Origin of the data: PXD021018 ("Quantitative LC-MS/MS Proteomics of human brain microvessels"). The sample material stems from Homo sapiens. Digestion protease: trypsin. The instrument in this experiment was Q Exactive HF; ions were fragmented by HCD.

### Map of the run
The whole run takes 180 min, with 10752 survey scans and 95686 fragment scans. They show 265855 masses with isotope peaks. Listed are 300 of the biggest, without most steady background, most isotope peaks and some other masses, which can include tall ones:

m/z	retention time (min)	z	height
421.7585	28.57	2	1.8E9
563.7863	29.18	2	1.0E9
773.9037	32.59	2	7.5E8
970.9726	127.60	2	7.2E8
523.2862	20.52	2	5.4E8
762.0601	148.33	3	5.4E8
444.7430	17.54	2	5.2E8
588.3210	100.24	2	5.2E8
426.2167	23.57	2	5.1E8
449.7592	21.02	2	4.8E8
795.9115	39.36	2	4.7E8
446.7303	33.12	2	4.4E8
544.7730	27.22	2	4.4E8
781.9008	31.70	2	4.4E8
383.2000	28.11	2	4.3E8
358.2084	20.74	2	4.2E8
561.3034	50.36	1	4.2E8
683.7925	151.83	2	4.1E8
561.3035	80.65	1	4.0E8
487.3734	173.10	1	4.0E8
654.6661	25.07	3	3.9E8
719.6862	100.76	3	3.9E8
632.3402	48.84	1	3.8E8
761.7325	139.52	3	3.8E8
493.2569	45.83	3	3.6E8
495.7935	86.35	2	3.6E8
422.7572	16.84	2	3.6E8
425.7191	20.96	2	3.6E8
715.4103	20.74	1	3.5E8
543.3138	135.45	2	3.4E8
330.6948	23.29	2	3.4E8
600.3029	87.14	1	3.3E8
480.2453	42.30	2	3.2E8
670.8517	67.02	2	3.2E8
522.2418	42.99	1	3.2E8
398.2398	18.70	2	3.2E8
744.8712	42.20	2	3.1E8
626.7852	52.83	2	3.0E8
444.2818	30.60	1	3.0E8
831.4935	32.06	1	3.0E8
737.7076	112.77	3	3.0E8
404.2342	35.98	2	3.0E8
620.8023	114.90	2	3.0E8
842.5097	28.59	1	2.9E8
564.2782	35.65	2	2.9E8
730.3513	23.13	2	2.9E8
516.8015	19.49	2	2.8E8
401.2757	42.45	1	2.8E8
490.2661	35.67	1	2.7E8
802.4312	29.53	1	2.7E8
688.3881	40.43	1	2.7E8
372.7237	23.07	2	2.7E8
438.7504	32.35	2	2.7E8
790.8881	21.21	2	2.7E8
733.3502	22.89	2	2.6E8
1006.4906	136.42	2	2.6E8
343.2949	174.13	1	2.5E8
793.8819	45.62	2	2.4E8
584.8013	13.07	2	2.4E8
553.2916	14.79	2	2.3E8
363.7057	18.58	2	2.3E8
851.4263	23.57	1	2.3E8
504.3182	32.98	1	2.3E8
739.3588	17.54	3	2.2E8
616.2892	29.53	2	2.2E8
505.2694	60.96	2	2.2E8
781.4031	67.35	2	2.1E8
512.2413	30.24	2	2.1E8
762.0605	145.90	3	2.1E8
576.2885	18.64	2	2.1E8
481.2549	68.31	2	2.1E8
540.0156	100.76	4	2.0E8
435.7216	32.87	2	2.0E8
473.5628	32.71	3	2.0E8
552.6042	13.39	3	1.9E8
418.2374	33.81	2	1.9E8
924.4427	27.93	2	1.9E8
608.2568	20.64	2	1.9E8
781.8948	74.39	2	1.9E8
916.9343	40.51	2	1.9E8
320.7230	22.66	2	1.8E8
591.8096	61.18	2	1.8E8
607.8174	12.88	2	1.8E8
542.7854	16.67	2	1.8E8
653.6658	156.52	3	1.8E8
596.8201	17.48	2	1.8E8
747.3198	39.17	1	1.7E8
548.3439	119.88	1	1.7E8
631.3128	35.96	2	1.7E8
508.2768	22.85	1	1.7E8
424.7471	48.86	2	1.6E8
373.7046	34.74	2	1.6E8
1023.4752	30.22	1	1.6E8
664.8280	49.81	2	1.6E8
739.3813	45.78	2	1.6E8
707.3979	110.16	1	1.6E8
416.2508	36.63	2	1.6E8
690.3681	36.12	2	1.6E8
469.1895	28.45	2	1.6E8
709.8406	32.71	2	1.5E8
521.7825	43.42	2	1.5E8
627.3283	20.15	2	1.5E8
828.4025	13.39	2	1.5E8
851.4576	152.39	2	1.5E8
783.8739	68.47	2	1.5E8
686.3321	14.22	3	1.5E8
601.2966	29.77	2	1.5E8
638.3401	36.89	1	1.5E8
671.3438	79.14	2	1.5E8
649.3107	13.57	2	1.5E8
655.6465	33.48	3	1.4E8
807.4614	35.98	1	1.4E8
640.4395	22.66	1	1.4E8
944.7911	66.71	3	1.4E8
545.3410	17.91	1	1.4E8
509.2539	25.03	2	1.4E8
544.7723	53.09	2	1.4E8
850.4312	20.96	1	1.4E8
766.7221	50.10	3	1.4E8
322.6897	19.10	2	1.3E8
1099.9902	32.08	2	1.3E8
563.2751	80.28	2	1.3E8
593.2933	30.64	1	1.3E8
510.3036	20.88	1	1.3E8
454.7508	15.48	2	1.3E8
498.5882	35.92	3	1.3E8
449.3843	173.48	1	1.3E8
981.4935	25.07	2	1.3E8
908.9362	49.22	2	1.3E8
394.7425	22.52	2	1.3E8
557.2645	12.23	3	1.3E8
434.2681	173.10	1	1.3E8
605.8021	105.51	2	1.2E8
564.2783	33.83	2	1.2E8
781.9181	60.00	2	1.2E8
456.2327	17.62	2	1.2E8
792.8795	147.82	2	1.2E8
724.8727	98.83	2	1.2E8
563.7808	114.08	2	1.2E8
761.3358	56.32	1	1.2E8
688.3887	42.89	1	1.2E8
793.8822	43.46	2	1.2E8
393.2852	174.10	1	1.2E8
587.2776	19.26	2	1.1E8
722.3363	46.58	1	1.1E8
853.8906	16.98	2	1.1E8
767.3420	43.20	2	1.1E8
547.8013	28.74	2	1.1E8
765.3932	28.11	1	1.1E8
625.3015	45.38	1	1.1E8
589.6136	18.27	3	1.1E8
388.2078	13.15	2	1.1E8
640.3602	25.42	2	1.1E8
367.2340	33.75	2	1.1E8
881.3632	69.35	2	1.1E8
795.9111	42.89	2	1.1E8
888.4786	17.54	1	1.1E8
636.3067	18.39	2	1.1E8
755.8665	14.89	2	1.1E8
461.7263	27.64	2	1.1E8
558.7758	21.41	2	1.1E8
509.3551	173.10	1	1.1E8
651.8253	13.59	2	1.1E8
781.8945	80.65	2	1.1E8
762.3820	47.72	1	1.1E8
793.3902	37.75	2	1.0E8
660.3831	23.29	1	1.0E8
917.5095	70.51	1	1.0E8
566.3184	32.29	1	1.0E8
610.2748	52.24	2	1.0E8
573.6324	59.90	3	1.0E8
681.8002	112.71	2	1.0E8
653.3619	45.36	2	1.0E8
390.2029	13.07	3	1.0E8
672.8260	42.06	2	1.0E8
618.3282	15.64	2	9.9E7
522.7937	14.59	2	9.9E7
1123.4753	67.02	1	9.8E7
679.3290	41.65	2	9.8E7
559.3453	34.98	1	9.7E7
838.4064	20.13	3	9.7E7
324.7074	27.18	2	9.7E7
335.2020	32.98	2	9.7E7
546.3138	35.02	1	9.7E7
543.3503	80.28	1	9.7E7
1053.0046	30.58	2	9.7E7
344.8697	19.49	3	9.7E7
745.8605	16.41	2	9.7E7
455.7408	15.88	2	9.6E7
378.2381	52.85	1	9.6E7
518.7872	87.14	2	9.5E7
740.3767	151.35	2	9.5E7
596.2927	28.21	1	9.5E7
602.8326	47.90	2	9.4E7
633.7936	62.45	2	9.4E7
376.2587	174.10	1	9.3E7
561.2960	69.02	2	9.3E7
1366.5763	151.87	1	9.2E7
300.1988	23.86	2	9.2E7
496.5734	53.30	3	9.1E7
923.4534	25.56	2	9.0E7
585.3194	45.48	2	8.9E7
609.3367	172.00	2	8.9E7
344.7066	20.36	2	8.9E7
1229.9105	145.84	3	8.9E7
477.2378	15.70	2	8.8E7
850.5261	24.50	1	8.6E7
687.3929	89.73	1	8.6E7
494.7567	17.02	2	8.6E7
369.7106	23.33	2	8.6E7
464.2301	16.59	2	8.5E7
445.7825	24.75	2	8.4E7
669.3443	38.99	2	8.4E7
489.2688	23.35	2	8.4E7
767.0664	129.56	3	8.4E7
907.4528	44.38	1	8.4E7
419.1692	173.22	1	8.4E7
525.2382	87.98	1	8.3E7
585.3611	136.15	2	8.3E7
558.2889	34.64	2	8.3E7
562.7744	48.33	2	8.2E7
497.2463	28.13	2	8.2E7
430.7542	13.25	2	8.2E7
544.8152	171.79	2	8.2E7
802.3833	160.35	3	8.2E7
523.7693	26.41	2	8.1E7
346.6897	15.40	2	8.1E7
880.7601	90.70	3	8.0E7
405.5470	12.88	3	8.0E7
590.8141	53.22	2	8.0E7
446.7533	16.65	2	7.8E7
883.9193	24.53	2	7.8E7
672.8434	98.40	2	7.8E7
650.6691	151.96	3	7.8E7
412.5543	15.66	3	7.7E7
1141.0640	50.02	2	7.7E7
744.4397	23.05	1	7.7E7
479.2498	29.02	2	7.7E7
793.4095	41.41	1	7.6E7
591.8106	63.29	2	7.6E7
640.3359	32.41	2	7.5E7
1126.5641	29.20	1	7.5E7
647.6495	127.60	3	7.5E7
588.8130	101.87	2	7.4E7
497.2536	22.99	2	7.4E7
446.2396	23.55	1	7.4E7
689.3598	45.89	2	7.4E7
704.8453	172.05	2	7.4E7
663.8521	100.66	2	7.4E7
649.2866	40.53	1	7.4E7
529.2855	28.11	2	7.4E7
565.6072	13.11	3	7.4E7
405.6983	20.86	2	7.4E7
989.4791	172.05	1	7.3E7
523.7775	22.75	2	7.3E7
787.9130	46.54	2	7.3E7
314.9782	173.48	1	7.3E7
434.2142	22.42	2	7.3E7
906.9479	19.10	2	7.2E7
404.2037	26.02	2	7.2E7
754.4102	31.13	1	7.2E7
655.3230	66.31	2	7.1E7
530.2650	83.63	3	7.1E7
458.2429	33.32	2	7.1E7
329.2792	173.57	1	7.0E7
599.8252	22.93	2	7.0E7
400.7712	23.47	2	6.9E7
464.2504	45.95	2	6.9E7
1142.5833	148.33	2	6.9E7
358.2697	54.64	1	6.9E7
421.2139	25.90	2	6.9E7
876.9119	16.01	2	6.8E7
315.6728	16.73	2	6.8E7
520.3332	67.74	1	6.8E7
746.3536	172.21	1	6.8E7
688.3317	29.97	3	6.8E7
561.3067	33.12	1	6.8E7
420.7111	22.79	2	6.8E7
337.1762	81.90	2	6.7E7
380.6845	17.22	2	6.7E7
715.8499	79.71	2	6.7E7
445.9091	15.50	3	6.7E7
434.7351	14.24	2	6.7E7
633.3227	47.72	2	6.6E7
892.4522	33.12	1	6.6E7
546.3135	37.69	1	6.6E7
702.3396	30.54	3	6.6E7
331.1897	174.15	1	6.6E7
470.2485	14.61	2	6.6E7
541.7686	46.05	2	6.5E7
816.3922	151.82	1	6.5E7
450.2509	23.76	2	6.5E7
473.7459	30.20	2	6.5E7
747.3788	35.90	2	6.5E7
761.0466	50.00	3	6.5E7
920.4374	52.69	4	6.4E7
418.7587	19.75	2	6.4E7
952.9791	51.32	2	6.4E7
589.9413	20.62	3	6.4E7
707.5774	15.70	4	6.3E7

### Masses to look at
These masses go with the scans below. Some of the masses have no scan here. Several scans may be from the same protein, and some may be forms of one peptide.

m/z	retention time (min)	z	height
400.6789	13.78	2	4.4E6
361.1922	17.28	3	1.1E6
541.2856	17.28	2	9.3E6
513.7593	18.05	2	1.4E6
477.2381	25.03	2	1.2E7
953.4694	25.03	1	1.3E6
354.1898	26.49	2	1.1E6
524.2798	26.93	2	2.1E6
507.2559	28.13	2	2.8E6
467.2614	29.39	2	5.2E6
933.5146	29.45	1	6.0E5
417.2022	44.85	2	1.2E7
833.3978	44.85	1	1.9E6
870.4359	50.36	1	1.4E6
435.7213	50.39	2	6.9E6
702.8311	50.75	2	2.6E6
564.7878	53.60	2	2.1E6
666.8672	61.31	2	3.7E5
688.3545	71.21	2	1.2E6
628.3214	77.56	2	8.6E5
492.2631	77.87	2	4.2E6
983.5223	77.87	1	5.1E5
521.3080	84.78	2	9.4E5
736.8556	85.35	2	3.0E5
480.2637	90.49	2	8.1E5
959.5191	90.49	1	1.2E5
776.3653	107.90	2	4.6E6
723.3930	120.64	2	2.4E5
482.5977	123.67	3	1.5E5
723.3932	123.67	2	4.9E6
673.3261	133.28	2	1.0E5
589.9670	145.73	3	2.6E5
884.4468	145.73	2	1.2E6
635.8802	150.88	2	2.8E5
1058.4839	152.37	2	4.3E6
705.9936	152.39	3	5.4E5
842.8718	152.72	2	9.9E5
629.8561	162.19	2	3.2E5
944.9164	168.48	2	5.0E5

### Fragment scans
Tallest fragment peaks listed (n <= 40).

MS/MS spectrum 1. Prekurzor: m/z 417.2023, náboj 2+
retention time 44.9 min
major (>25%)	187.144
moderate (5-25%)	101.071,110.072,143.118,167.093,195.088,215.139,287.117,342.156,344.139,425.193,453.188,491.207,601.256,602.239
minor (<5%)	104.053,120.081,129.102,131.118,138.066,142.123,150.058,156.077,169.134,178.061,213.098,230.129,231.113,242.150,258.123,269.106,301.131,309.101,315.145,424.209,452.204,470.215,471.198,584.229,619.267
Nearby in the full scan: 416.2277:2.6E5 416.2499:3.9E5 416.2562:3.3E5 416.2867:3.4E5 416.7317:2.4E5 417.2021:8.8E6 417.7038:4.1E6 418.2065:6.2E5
Suggested sequence: TLQFGHM - confident
Source protein: Laminin subunit alpha-5 (LAMA5, O15230)
Annotation: {"101.071": "Q immonium", "104.053": "M immonium", "110.072": "H immonium", "120.081": "F immonium", "150.058": "y1", "167.093": "int. GH-CO", "187.144": "a2", "195.088": "int. GH", "215.139": "b2", "242.150": "int. LQ", "269.106": "y2-H2O", "287.117": "y2", "342.156": "int. FGH", "344.139": "y3", "470.215": "int. QFGH", "491.207": "y4", "602.239": "y5-NH3", "619.267": "y5"}

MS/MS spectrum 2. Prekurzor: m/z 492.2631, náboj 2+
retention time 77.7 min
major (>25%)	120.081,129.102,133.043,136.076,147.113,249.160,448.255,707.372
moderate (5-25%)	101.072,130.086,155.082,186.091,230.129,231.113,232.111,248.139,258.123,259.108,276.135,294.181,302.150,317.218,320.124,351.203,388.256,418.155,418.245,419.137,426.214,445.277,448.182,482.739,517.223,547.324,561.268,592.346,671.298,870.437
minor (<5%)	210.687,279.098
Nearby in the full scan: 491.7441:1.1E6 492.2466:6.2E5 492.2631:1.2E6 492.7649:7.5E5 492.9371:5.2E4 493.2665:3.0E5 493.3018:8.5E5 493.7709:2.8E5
Suggested sequence: LYDFGAGLK - confident
Source protein: Laminin subunit alpha-5 (LAMA5, O15230)
Annotation: {"120.081": "F immonium", "129.102": "y1-H2O", "130.086": "y1-NH3", "136.076": "Y immonium", "147.113": "y1", "249.160": "a2", "276.135": "int. FGA", "279.098": "int. YD", "317.218": "y3", "320.124": "int. DFG", "388.256": "y4", "445.277": "y5", "592.346": "y6", "707.372": "y7", "870.437": "y8"}

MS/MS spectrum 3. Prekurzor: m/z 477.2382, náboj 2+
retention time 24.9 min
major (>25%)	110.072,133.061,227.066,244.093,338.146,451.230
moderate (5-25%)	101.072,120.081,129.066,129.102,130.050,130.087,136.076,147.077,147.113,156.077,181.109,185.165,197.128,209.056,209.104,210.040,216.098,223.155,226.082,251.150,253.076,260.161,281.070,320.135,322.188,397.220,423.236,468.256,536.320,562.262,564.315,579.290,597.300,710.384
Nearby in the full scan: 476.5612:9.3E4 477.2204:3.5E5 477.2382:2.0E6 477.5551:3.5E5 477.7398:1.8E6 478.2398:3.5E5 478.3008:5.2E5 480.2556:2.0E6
Suggested sequence: DQLEAHIQ - confident
Source protein: Laminin subunit alpha-5 (LAMA5, O15230)
Annotation: {"101.072": "Q immonium", "110.072": "H immonium", "129.066": "y1-H2O", "130.050": "y1-NH3", "147.077": "y1", "181.109": "int. AH-CO", "209.104": "int. AH", "216.098": "a2", "223.155": "int. HI-CO", "226.082": "b2-H2O", "227.066": "b2-NH3", "244.093": "b2", "251.150": "int. HI", "260.161": "y2", "320.135": "int. EAH-H2O", "322.188": "int. AHI", "338.146": "int. EAH", "397.220": "y3", "451.230": "y4-NH3", "468.256": "y4", "579.290": "y5-H2O", "597.300": "y5", "710.384": "y6"}

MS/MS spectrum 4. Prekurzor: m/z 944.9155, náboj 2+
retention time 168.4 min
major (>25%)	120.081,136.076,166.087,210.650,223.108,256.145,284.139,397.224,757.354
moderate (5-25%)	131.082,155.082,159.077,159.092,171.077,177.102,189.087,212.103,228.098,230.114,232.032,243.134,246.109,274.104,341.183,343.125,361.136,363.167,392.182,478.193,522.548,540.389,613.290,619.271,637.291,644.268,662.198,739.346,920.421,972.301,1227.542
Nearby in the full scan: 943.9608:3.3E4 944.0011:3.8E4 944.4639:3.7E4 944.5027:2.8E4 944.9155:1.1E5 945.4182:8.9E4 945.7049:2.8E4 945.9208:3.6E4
Suggested sequence: STGDPWLTDGSYLDGTGF - probable
Source protein: Laminin subunit alpha-5 (LAMA5, O15230)
Annotation: {"120.081": "F immonium", "131.082": "int. TG-CO", "136.076": "Y immonium", "159.077": "int. TG", "159.092": "W immonium", "166.087": "y1", "171.077": "b2-H2O", "189.087": "b2", "223.108": "y2", "228.098": "b3-H2O", "246.109": "b3", "256.145": "int. PW-CO", "274.104": "int. TGD", "284.139": "int. PW", "343.125": "b4-H2O", "361.136": "b4", "363.167": "y4-H2O", "392.182": "int. YLD", "397.224": "int. PWL", "478.193": "y5-H2O", "644.268": "b6", "739.346": "b7-H2O", "757.354": "b7"}

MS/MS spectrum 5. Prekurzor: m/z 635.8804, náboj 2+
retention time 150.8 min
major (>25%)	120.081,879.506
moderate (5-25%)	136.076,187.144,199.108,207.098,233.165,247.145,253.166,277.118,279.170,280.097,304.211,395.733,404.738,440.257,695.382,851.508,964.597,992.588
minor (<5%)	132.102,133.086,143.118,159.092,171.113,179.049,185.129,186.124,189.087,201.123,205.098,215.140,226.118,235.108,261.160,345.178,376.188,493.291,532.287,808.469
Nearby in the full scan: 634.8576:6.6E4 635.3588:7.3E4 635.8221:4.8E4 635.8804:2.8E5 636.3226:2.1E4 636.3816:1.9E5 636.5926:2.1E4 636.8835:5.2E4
Suggested sequence: LRPGSPSLALFL - probable
Source protein: Laminin subunit alpha-5 (LAMA5, O15230)
Annotation: {"120.081": "F immonium", "132.102": "y1", "185.129": "int. LA", "201.123": "int. SL", "253.166": "b2-NH3", "261.160": "y2-H2O", "279.170": "y2", "395.733": "b8-H2O^2+", "404.738": "b8^2+", "440.257": "b9^2+", "493.291": "b5-H2O", "695.382": "b7", "808.469": "b8", "851.508": "a9", "879.506": "b9", "964.597": "a10", "992.588": "b10"}

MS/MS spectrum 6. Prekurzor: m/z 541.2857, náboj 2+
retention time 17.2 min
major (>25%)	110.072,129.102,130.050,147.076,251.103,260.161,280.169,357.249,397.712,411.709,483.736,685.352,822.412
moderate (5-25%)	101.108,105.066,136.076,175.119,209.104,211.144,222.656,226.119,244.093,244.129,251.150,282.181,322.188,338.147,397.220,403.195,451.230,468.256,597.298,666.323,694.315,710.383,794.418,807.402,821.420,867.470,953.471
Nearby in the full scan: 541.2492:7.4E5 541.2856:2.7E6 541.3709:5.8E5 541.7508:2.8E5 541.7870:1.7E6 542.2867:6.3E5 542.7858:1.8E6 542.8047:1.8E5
Relative to scan 3, the neutral mass is about 128.10 Da heavier. The peaks in common include that scan's y1, y2, y3, y4, y5 and y6.
Suggested sequence: KDQLEAHIQ - confident
Source protein: Laminin subunit alpha-5 (LAMA5, O15230)
Annotation: {"101.108": "a1", "110.072": "H immonium", "130.050": "y1-NH3", "147.076": "y1", "209.104": "int. AH", "226.119": "b2-H2O", "244.093": "int. DQ", "244.129": "b2", "251.150": "int. HI", "260.161": "y2", "322.188": "int. AHI", "338.147": "int. EAH", "397.220": "y3", "403.195": "b7-NH3^2+", "411.709": "b7^2+", "451.230": "y4-NH3", "468.256": "y4", "597.298": "y5", "685.352": "b6", "710.383": "y6", "794.418": "a7", "821.420": "y7-NH3", "822.412": "b7", "953.471": "y8"}

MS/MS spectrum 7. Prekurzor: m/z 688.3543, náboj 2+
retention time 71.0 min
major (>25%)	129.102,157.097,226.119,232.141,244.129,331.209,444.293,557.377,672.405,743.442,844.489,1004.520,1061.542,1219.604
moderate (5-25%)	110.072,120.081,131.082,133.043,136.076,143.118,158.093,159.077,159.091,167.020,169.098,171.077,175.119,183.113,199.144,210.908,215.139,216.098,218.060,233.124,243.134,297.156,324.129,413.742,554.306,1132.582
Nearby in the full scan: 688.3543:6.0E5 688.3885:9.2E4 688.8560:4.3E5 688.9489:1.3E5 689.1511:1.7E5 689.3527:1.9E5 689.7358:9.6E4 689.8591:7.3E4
Suggested sequence: GVSAGC(+57.02)TADLLVGR - confident
Source protein: Laminin subunit alpha-5 (LAMA5, O15230)
Annotation: {"129.102": "a2", "131.082": "int. SA-CO", "133.043": "C(cam) immonium", "157.097": "b2", "158.093": "y1-NH3", "159.077": "int. SA", "175.119": "y1", "216.098": "int. SAG", "218.060": "int. GC(+57.02)", "226.119": "b3-H2O", "232.141": "y2", "244.129": "b3", "297.156": "b4-H2O", "331.209": "y3", "413.742": "y8-H2O^2+", "444.293": "y4", "557.377": "y5", "672.405": "y6", "743.442": "y7", "844.489": "y8", "1004.520": "y9", "1061.542": "y10", "1132.582": "y11", "1219.604": "y12"}

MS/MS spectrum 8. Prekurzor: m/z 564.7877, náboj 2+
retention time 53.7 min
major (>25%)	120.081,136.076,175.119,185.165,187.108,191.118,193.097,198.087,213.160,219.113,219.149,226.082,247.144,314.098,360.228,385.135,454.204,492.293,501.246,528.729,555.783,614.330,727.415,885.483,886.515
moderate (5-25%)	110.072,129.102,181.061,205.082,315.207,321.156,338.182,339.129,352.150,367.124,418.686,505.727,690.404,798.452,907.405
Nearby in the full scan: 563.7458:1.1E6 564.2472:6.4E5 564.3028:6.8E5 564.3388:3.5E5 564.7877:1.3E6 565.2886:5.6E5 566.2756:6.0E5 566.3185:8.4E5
Suggested sequence: QDSALLYYR - confident
Source protein: Laminin subunit alpha-5 (LAMA5, O15230)
Annotation: {"136.076": "Y immonium", "175.119": "y1", "226.082": "b2-H2O", "314.098": "b3-NH3", "321.156": "y2-NH3", "338.182": "y2", "385.135": "b4-NH3", "501.246": "y3", "555.783": "parent-H2O^2+", "614.330": "y4", "727.415": "y5", "798.452": "y6", "885.483": "y7"}

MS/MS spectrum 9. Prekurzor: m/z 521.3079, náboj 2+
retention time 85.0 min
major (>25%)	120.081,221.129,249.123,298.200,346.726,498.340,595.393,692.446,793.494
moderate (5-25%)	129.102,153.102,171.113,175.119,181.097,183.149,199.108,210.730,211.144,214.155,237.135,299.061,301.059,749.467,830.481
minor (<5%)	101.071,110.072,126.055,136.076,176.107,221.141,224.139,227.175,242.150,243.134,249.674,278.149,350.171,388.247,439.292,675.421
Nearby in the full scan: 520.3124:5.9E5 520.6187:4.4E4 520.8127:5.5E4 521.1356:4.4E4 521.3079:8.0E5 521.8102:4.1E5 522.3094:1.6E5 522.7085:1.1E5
Suggested sequence: TFTPPPLLR - confident
Source protein: Laminin subunit alpha-5 (LAMA5, O15230)
Annotation: {"120.081": "F immonium", "171.113": "int. TP-CO", "175.119": "y1", "181.097": "int. TP-H2O", "183.149": "int. PL-CO", "199.108": "int. TP", "211.144": "int. PL", "221.129": "a2", "227.175": "int. LL", "249.123": "b2", "249.674": "y4^2+", "298.200": "y5^2+", "346.726": "y6^2+", "350.171": "b3", "388.247": "y7-H2O^2+", "498.340": "y4", "595.393": "y5", "675.421": "y6-NH3", "692.446": "y6", "793.494": "y7"}

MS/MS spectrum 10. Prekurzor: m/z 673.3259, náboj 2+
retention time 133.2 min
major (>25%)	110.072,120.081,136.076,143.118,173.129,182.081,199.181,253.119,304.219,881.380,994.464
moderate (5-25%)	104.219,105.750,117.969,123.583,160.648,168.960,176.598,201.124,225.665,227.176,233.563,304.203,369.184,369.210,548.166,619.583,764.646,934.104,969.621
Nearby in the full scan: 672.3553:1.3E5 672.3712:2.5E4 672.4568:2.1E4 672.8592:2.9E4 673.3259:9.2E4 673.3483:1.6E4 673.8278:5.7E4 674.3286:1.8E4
Suggested sequence: LHEWEDALVAY - likely
Source protein: Serine/threonine-protein kinase mTOR (MTOR, P42345), if the peptide is right
Annotation: {"110.072": "H immonium", "136.076": "Y immonium", "182.081": "y1", "253.119": "y2", "881.380": "b7", "994.464": "b8"}

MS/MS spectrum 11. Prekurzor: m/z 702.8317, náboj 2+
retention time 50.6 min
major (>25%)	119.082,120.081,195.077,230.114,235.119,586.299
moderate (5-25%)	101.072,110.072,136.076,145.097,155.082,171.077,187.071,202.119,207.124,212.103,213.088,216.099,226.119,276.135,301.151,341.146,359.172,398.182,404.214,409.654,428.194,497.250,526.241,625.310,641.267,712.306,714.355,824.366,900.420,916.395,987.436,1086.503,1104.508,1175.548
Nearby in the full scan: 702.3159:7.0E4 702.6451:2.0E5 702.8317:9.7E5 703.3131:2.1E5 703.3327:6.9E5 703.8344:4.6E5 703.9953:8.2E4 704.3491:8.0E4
Suggested sequence: TQAGFADGAPHYVA - probable
Source protein: Laminin subunit alpha-5 (LAMA5, O15230)
Annotation: {"101.072": "Q immonium", "110.072": "H immonium", "120.081": "F immonium", "136.076": "Y immonium", "187.071": "int. AD", "202.119": "a2", "207.124": "int. PH-CO", "212.103": "b2-H2O", "213.088": "b2-NH3", "226.119": "int. GAP", "230.114": "b2", "235.119": "int. PH", "276.135": "int. AGF", "301.151": "b3", "341.146": "b4-NH3", "398.182": "int. PHY", "497.250": "int. PHYV", "586.299": "y5", "714.355": "y7", "900.420": "y9", "1086.503": "y11-H2O", "1104.508": "y11", "1175.548": "y12"}

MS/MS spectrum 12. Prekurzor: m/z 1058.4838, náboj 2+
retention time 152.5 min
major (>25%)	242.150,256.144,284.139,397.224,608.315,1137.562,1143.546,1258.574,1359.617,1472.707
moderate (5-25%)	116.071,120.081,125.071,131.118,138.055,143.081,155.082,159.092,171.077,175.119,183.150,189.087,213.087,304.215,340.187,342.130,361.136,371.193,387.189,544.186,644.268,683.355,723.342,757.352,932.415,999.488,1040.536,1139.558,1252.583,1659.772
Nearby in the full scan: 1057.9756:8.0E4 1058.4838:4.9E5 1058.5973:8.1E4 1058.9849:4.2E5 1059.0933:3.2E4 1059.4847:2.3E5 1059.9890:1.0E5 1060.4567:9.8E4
Against scan 4, the neutral mass is about 227.14 Da heavier. Shared peaks include that scan's b2, b4, b6 and b7.
Suggested sequence: STGDPWLTDGSYLDGTGFAR - confident
Source protein: Laminin subunit alpha-5 (LAMA5, O15230)
Annotation: {"120.081": "F immonium", "159.092": "W immonium", "171.077": "b2-H2O", "175.119": "y1", "189.087": "b2", "213.087": "int. DP", "256.144": "int. PW-CO", "284.139": "int. PW", "361.136": "b4", "387.189": "int. LTDG", "397.224": "int. PWL", "608.315": "y6", "644.268": "b6", "723.342": "y7", "757.352": "b7", "999.488": "y9", "1143.546": "y11", "1258.574": "y12", "1359.617": "y13", "1472.707": "y14"}

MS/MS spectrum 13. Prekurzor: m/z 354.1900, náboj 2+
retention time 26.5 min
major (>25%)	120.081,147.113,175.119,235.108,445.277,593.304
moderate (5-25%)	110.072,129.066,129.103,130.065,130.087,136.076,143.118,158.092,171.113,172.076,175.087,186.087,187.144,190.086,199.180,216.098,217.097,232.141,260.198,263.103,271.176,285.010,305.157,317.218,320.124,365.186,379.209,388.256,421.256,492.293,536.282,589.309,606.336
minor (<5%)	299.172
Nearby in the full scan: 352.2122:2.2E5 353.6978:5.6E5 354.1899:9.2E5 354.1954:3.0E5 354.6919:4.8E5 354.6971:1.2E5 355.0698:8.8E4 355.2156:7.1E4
Against scan 2, the neutral mass is about 276.15 Da lighter. Shared peaks include scan 2's y1, y3, y4 and y5.
Suggested sequence: DFGAGLK - confident
Source protein: Laminin subunit alpha-5 (LAMA5, O15230) (or a close relative)
Annotation: {"120.081": "F immonium", "129.066": "int. GA", "129.103": "y1-H2O", "130.087": "y1-NH3", "143.118": "int. GL-CO", "147.113": "y1", "171.113": "int. GL", "186.087": "int. GAG", "235.108": "a2", "260.198": "y2", "263.103": "b2", "299.172": "int. GAGL", "317.218": "y3", "320.124": "b3", "388.256": "y4", "445.277": "y5"}

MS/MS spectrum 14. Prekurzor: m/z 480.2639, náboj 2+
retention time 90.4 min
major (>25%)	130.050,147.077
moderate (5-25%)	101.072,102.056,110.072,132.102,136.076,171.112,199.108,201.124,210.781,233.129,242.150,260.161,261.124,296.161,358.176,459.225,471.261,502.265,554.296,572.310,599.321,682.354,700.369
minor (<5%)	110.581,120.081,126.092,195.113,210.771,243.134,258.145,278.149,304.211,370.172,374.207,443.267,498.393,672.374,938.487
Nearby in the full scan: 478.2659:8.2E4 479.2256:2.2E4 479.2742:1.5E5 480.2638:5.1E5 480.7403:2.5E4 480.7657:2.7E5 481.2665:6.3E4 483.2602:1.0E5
Suggested sequence: TPPYLQLQ - confident
Source protein: Laminin subunit alpha-5 (LAMA5, O15230)
Annotation: {"101.072": "Q immonium", "130.050": "y1-NH3", "136.076": "Y immonium", "147.077": "y1", "171.112": "a2", "195.113": "int. PP", "199.108": "b2", "233.129": "int. PY-CO", "242.150": "y2-H2O", "243.134": "y2-NH3", "260.161": "y2", "261.124": "int. PY", "278.149": "b3-H2O", "296.161": "b3", "358.176": "int. PPY", "374.207": "int. PYL", "459.225": "b4", "471.261": "parent-H2O^2+", "502.265": "int. PYLQ", "554.296": "b5-H2O", "572.310": "b5", "599.321": "int. PPYLQ", "672.374": "a6", "682.354": "b6-H2O", "700.369": "b6"}

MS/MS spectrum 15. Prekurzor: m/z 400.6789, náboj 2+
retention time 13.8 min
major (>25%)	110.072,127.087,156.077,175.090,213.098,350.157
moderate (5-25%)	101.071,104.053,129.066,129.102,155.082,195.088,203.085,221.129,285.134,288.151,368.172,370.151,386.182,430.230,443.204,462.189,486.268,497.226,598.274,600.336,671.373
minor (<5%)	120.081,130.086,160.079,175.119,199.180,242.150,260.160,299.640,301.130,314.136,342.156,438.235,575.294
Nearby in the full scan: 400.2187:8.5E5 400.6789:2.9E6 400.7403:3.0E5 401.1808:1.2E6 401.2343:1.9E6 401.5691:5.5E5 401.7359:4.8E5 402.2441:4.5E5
Suggested sequence: AMTFHGH - confident
Source protein: Laminin subunit alpha-5 (LAMA5, O15230)
Annotation: {"104.053": "M immonium", "110.072": "H immonium", "120.081": "F immonium", "156.077": "y1", "175.090": "a2", "195.088": "y2-H2O", "203.085": "b2", "213.098": "y2", "285.134": "int. FH", "299.640": "y5^2+", "314.136": "b6-H2O^2+", "342.156": "int. FHG", "350.157": "y3", "368.172": "int. TFH-H2O", "386.182": "int. TFH", "443.204": "int. TFHG", "497.226": "y4", "598.274": "y5"}

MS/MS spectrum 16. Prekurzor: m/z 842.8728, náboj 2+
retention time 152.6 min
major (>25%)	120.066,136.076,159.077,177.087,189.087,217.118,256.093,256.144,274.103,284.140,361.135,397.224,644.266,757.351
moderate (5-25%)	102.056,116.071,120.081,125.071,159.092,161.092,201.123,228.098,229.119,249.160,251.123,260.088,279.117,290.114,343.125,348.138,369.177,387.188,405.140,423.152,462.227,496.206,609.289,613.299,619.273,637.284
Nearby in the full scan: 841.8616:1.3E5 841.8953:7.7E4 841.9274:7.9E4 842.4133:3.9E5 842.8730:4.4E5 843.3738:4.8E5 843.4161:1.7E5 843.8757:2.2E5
Compared with scan 4, this peptide measures about 204.09 Da lighter. Shared peaks include that scan's b2, b4, b6 and b7.
Suggested sequence: STGDPWLTDGSYLDGT - probable
Source protein: Laminin subunit alpha-5 (LAMA5, O15230)
Annotation: {"102.056": "y1-H2O", "120.066": "y1", "136.076": "Y immonium", "159.077": "y2-H2O", "159.092": "W immonium", "161.092": "a2", "177.087": "y2", "189.087": "b2", "201.123": "int. LD-CO", "228.098": "b3-H2O", "229.119": "int. LD", "256.144": "int. PW-CO", "260.088": "int. DGS", "274.103": "y3-H2O", "284.140": "int. PW", "343.125": "b4-H2O", "361.135": "b4", "387.188": "y4-H2O", "397.224": "int. PWL", "423.152": "int. DGSY", "613.299": "int. PWLTD", "637.284": "y6-H2O", "644.266": "b6", "757.351": "b7"}

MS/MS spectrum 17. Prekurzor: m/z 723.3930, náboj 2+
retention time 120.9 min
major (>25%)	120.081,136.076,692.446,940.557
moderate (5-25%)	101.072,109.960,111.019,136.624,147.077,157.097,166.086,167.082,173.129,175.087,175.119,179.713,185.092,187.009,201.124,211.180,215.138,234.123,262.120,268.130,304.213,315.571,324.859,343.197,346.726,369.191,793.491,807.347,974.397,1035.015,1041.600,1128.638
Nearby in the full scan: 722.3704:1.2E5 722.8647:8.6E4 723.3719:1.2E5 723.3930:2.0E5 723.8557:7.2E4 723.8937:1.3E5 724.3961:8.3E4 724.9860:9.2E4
Against scan 9, the neutral mass is about 404.17 Da heavier. The peaks in common include scan 9's y1, y6, y6^2+ and y7.
Suggested sequence: GYPSTFTPPPLLR - confident
Source protein: Laminin subunit alpha-5 (LAMA5, O15230)
Annotation: {"120.081": "F immonium", "136.076": "Y immonium", "157.097": "int. PS-CO", "167.082": "int. PS-H2O", "175.119": "y1", "185.092": "int. PS", "346.726": "y6^2+", "692.446": "y6", "793.491": "y7", "940.557": "y8", "1041.600": "y9", "1128.638": "y10"}

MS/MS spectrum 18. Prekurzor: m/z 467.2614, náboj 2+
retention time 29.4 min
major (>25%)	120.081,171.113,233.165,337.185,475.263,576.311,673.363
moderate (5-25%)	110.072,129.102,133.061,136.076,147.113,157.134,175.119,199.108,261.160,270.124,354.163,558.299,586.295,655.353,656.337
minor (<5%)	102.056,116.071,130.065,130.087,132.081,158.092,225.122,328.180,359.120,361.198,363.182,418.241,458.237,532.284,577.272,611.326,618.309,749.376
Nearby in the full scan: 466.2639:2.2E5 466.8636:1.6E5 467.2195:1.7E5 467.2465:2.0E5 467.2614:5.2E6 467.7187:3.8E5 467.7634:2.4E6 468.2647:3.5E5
Suggested sequence: LFPTGGSVR - confident
Source protein: Laminin subunit alpha-5 (LAMA5, O15230)
Annotation: {"120.081": "F immonium", "158.092": "y1-NH3", "171.113": "int. PT-CO", "175.119": "y1", "199.108": "int. PT", "233.165": "a2", "261.160": "b2", "328.180": "y7-H2O^2+", "337.185": "y7^2+", "418.241": "y4", "458.237": "y5-NH3", "475.263": "y5", "558.299": "y6-H2O", "576.311": "y6", "655.353": "y7-H2O", "656.337": "y7-NH3", "673.363": "y7"}

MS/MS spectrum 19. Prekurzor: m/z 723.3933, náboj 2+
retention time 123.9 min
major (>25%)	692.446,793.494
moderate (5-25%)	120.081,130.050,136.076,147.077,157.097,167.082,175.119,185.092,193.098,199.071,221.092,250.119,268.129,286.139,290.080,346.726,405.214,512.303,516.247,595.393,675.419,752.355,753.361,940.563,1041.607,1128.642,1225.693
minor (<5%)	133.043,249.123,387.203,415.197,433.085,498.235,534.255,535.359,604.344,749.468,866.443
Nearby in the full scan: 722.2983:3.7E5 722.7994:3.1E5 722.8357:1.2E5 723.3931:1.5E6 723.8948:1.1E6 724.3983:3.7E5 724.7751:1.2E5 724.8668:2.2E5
Same precursor as scan 17, but 3 min later. The peaks in common include scan 17's y1, y6, y6^2+, y7, y8, y9 and y10.
Suggested sequence: GYPSTFTPPPLLR - confident
Source protein: Laminin subunit alpha-5 (LAMA5, O15230)
Annotation: {"120.081": "F immonium", "136.076": "Y immonium", "157.097": "int. PS-CO", "167.082": "int. PS-H2O", "175.119": "y1", "185.092": "int. PS", "193.098": "a2", "221.092": "b2", "249.123": "int. TF", "268.129": "int. PST-H2O", "286.139": "int. PST", "346.726": "y6^2+", "512.303": "y9-H2O^2+", "534.255": "int. PSTFT", "595.393": "y5", "604.344": "y11-H2O^2+", "675.419": "y6-NH3", "692.446": "y6", "793.494": "y7", "940.563": "y8", "1041.607": "y9", "1128.642": "y10", "1225.693": "y11"}

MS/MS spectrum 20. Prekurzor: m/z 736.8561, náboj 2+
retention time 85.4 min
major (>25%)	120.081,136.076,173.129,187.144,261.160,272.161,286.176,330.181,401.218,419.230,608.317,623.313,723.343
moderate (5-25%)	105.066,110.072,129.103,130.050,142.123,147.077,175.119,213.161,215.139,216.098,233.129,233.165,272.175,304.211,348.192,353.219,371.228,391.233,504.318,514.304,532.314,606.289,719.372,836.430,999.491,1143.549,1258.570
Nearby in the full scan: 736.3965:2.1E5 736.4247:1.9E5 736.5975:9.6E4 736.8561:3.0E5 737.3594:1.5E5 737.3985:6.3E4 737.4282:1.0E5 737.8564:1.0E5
Against scan 12, the neutral mass is about 643.26 Da lighter. The peaks in common include scan 12's y1, y6, y7, y9, y11 and y12.
Suggested sequence: LTDGSYLDGTGFAR - confident
Source protein: Laminin subunit alpha-5 (LAMA5, O15230)
Annotation: {"120.081": "F immonium", "136.076": "Y immonium", "175.119": "y1", "187.144": "a2", "215.139": "b2", "216.098": "int. GTG", "608.317": "y6", "723.343": "y7", "836.430": "y8", "999.491": "y9", "1143.549": "y11", "1258.570": "y12"}

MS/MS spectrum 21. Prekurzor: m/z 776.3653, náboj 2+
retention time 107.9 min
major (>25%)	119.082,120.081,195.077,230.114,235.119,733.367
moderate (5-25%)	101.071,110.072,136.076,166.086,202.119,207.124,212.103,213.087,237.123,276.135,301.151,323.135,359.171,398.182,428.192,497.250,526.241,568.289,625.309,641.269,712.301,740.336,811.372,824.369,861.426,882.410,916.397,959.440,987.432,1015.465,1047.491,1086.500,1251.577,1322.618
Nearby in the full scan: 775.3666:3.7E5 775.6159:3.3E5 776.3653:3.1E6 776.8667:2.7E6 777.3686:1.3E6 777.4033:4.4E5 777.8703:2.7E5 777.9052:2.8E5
Against scan 11, this peptide measures about 147.07 Da heavier. Recurring here: that scan's b2 and b3. Shifted by that mass: that scan's y5 to 733.367 (y6 here), y7 to 861.426 (y8 here), y9 to 1047.491 (y10 here), y11 to 1251.577 (y12 here), y12 to 1322.618 (y13 here).
Suggested sequence: TQAGFADGAPHYVAF - confident
Source protein: Laminin subunit alpha-5 (LAMA5, O15230)
Annotation: {"101.071": "Q immonium", "110.072": "H immonium", "120.081": "F immonium", "136.076": "Y immonium", "166.086": "y1", "202.119": "a2", "207.124": "int. PH-CO", "212.103": "b2-H2O", "213.087": "b2-NH3", "230.114": "b2", "235.119": "int. PH", "237.123": "y2", "276.135": "int. AGF", "301.151": "b3", "398.182": "int. PHY", "497.250": "int. PHYV", "568.289": "int. PHYVA", "733.367": "y6", "861.426": "y8", "1047.491": "y10", "1251.577": "y12", "1322.618": "y13"}

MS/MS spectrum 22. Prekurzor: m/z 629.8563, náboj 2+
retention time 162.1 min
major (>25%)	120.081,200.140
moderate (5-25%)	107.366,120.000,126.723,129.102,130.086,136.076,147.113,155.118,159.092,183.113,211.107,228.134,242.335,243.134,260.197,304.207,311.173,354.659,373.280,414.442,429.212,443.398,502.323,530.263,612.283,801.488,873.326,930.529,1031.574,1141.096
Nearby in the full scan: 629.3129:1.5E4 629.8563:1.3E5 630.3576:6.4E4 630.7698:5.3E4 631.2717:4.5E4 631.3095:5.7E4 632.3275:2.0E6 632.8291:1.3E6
Suggested sequence: NLTEWIEILK - confident
Source protein: Importin-7 (IPO7, O95373)
Annotation: {"129.102": "y1-H2O", "130.086": "y1-NH3", "147.113": "y1", "159.092": "W immonium", "200.140": "a2", "211.107": "b2-NH3", "228.134": "b2", "243.134": "int. IE", "260.197": "y2", "311.173": "b3-H2O", "373.280": "y3", "429.212": "int. EWI", "502.323": "y4", "530.263": "int. LTEW", "801.488": "y6", "930.529": "y7", "1031.574": "y8"}

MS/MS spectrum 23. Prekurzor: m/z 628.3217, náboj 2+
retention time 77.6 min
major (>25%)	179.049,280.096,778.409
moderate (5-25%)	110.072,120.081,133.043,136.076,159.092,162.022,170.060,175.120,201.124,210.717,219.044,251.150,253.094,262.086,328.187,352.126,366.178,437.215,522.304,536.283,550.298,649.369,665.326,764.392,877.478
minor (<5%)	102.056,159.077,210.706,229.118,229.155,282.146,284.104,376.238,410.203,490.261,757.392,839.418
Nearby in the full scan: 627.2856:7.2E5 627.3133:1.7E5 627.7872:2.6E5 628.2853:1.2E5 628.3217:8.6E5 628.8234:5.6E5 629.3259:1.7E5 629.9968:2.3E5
Suggested sequence: LHDAIVEVVTC(+57.02) - confident
Source protein: Dynamin-1-like protein (DNM1L, O00429)
Annotation: {"102.056": "E immonium", "110.072": "H immonium", "133.043": "C(cam) immonium", "179.049": "y1", "201.124": "int. VT", "229.118": "int. VE", "251.150": "b2", "253.094": "int. HD", "262.086": "y2-H2O", "280.096": "y2", "328.187": "int. VEV", "366.178": "b3", "437.215": "b4", "522.304": "a5", "550.298": "b5", "649.369": "b6", "778.409": "b7", "877.478": "b8"}

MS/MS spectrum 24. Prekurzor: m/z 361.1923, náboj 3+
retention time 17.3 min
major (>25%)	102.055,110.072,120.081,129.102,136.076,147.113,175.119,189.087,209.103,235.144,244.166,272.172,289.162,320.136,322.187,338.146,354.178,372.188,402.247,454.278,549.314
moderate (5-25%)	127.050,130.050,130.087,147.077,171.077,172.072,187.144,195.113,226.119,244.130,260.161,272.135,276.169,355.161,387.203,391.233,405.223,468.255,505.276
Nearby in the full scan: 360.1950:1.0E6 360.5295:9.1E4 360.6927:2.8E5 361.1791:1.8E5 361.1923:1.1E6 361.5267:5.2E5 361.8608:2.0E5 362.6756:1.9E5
Same neutral mass as scan 6, in a different charge state and at about the same time. Recurring here: that scan's b2, y1, y2 and y4.
Suggested sequence: KDQLEAHIQ - confident
Source protein: Laminin subunit alpha-5 (LAMA5, O15230)
Annotation: {"102.055": "E immonium", "110.072": "H immonium", "130.050": "y1-NH3", "147.077": "y1", "226.119": "b2-H2O", "244.130": "b2", "260.161": "y2", "354.178": "b3-H2O", "355.161": "b3-NH3", "372.188": "b3", "468.255": "y4"}

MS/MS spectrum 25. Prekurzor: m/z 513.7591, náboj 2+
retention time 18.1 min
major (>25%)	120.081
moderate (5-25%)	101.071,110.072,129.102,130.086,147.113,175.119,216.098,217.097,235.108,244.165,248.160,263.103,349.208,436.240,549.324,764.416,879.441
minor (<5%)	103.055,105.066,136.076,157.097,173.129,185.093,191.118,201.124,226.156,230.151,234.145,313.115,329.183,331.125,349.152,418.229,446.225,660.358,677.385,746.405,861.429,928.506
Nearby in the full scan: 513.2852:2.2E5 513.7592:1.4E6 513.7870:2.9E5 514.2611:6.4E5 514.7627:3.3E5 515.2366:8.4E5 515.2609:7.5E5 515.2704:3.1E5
Suggested sequence: FDSQISTTK - confident
Source protein: Laminin subunit alpha-5 (LAMA5, O15230)
Annotation: {"101.071": "Q immonium", "120.081": "F immonium", "129.102": "y1-H2O", "130.086": "y1-NH3", "147.113": "y1", "173.129": "int. IS-CO", "201.124": "int. IS", "216.098": "int. SQ", "230.151": "y2-H2O", "235.108": "a2", "248.160": "y2", "263.103": "b2", "313.115": "int. DSQ-H2O", "329.183": "int. SQI", "331.125": "int. DSQ", "349.208": "y3", "418.229": "y4-H2O", "436.240": "y4", "549.324": "y5", "660.358": "y6-NH3", "677.385": "y6", "746.405": "y7-H2O", "764.416": "y7", "861.429": "y8-H2O", "879.441": "y8"}

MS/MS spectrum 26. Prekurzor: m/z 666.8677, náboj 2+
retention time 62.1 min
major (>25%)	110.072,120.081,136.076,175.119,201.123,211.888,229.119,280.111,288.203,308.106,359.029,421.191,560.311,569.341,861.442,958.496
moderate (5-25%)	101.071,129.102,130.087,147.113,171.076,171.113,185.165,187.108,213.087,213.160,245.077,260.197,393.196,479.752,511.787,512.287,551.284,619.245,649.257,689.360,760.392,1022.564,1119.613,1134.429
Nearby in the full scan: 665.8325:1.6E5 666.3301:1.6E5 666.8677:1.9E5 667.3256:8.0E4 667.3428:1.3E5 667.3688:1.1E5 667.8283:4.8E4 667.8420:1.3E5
Suggested sequence: GGVPPDQLPPSLR - confident
Source protein: Laminin subunit alpha-5 (LAMA5, O15230)
Annotation: {"101.071": "Q immonium", "175.119": "y1", "288.203": "y2", "511.787": "y9^2+", "551.284": "int. PPDQL", "560.311": "y10^2+", "569.341": "y5", "861.442": "b9", "958.496": "b10", "1022.564": "y9", "1119.613": "y10"}

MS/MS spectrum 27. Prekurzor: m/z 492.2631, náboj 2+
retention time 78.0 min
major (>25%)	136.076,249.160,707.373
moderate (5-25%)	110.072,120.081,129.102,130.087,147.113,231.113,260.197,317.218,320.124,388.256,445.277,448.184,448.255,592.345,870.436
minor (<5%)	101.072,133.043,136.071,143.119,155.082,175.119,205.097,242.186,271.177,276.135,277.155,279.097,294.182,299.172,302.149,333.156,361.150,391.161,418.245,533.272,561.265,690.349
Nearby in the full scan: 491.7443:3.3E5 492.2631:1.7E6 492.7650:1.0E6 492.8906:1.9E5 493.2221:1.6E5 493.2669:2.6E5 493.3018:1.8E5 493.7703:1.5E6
Same precursor as scan 2 and at about the same time. Recurring here: that scan's y1, y3, y4, y5, y6, y7 and y8.
Suggested sequence: LYDFGAGLK - confident
Source protein: Laminin subunit alpha-5 (LAMA5, O15230)
Annotation: {"120.081": "F immonium", "129.102": "y1-H2O", "130.087": "y1-NH3", "136.076": "Y immonium", "147.113": "y1", "205.097": "int. FG", "242.186": "y2-H2O", "249.160": "a2", "260.197": "y2", "276.135": "int. FGA", "277.155": "b2", "279.097": "int. YD", "299.172": "int. GAGL", "317.218": "y3", "320.124": "int. DFG", "333.156": "int. FGAG", "388.256": "y4", "391.161": "int. DFGA", "445.277": "y5", "592.345": "y6", "690.349": "y7-NH3", "707.373": "y7", "870.436": "y8"}

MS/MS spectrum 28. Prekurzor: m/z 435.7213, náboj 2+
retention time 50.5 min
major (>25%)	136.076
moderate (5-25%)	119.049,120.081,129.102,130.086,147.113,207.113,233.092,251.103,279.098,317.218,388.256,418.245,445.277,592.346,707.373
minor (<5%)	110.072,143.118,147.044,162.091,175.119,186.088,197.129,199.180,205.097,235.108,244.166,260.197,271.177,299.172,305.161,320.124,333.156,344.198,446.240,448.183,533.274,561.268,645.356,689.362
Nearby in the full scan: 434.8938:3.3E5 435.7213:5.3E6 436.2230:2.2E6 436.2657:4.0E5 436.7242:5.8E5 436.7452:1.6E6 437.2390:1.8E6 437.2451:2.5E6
Against scan 2, the neutral mass is about 113.08 Da lighter. The peaks in common include scan 2's y1, y3, y4, y5, y6 and y7.
Suggested sequence: YDFGAGLK - confident
Source protein: Laminin subunit alpha-5 (LAMA5, O15230)
Annotation: {"120.081": "F immonium", "129.102": "y1-H2O", "130.086": "y1-NH3", "136.076": "Y immonium", "147.113": "y1", "186.088": "int. GAG", "205.097": "int. FG", "251.103": "a2", "260.197": "y2", "279.098": "b2", "299.172": "int. GAGL", "317.218": "y3", "320.124": "int. DFG", "333.156": "int. FGAG", "388.256": "y4", "445.277": "y5", "592.346": "y6", "689.362": "y7-H2O", "707.373": "y7"}

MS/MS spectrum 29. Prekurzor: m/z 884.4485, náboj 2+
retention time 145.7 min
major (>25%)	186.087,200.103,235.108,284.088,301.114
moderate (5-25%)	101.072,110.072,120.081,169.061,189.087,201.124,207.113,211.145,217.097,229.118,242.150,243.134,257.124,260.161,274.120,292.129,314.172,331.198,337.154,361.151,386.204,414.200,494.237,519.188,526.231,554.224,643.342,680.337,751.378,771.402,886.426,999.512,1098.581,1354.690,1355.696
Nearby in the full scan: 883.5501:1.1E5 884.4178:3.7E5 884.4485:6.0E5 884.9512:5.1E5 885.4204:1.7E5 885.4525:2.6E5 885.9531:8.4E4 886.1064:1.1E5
Suggested sequence: GQDLGQAVLDAGHSVSTL - probable
Source protein: Laminin subunit alpha-5 (LAMA5, O15230)
Annotation: {"101.072": "Q immonium", "110.072": "H immonium", "169.061": "b2-NH3", "186.087": "b2", "189.087": "int. ST", "200.103": "int. QA", "201.124": "int. DL-CO", "229.118": "int. DL", "257.124": "int. GQA", "284.088": "b3-NH3", "301.114": "b3", "386.204": "a4", "414.200": "b4", "643.342": "y6", "751.378": "b8-H2O", "771.402": "y8", "886.426": "y9", "999.512": "y10", "1098.581": "y11", "1354.690": "y14", "1355.696": "y14 iso1"}

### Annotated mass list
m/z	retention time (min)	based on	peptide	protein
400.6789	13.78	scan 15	AMTFHGH	LAMA5
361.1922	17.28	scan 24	KDQLEAHIQ	LAMA5
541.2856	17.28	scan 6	KDQLEAHIQ	LAMA5
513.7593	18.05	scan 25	FDSQISTTK	LAMA5
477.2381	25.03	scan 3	DQLEAHIQ	LAMA5
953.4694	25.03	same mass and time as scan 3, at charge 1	DQLEAHIQ	LAMA5
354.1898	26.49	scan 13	DFGAGLK	LAMA5 (or a close relative)
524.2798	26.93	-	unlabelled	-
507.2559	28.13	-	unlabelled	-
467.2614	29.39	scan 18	LFPTGGSVR	LAMA5
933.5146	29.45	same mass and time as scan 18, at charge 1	LFPTGGSVR	LAMA5
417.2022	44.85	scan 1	TLQFGHM	LAMA5
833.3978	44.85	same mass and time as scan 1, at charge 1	TLQFGHM	LAMA5
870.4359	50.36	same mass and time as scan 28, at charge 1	YDFGAGLK	LAMA5
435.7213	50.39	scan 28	YDFGAGLK	LAMA5
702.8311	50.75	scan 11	TQAGFADGAPHYVA	LAMA5
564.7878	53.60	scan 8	QDSALLYYR	LAMA5
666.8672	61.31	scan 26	GGVPPDQLPPSLR	LAMA5
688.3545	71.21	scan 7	GVSAGC(+57.02)TADLLVGR	LAMA5
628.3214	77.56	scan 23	LHDAIVEVVTC(+57.02)	DNM1L
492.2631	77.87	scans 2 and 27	LYDFGAGLK	LAMA5
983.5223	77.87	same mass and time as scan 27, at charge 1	LYDFGAGLK	LAMA5
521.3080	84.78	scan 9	TFTPPPLLR	LAMA5
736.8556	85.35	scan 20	LTDGSYLDGTGFAR	LAMA5
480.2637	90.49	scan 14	TPPYLQLQ	LAMA5
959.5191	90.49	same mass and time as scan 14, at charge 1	TPPYLQLQ	LAMA5
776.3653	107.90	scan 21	TQAGFADGAPHYVAF	LAMA5
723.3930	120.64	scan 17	GYPSTFTPPPLLR	LAMA5
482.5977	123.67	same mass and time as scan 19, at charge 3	GYPSTFTPPPLLR	LAMA5
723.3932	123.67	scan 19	GYPSTFTPPPLLR	LAMA5
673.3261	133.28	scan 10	LHEWEDALVAY (uncertain)	MTOR, if the peptide is right
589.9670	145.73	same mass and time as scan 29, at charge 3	GQDLGQAVLDAGHSVSTL	LAMA5
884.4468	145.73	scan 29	GQDLGQAVLDAGHSVSTL	LAMA5
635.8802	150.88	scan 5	LRPGSPSLALFL	LAMA5
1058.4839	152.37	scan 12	STGDPWLTDGSYLDGTGFAR	LAMA5
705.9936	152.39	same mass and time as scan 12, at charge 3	STGDPWLTDGSYLDGTGFAR	LAMA5
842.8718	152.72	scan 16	STGDPWLTDGSYLDGT	LAMA5
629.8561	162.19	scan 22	NLTEWIEILK	IPO7
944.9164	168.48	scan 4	STGDPWLTDGSYLDGTGF	LAMA5

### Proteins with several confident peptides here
- Scans 1, 2, 3, 4, 5, 6, 7, 8, 9, 11, 12, 13, 14, 15, 16, 17, 18, 19, 20, 21, 24, 25, 26, 27, 28 and 29: 23 peptides of Laminin subunit alpha-5 (LAMA5, O15230). These scans cover residues 2604-2612, 2669-2686, 2836-2842, 2880-2892, 2934-2953, 2956-2964, 3001-3009, 3066-3078, 3080-3088, 3110-3130, 3157-3165, 3192-3206, 3385-3396 and 3566-3573 of its 3695 residues. 1 of the peptides could also come from a close relative.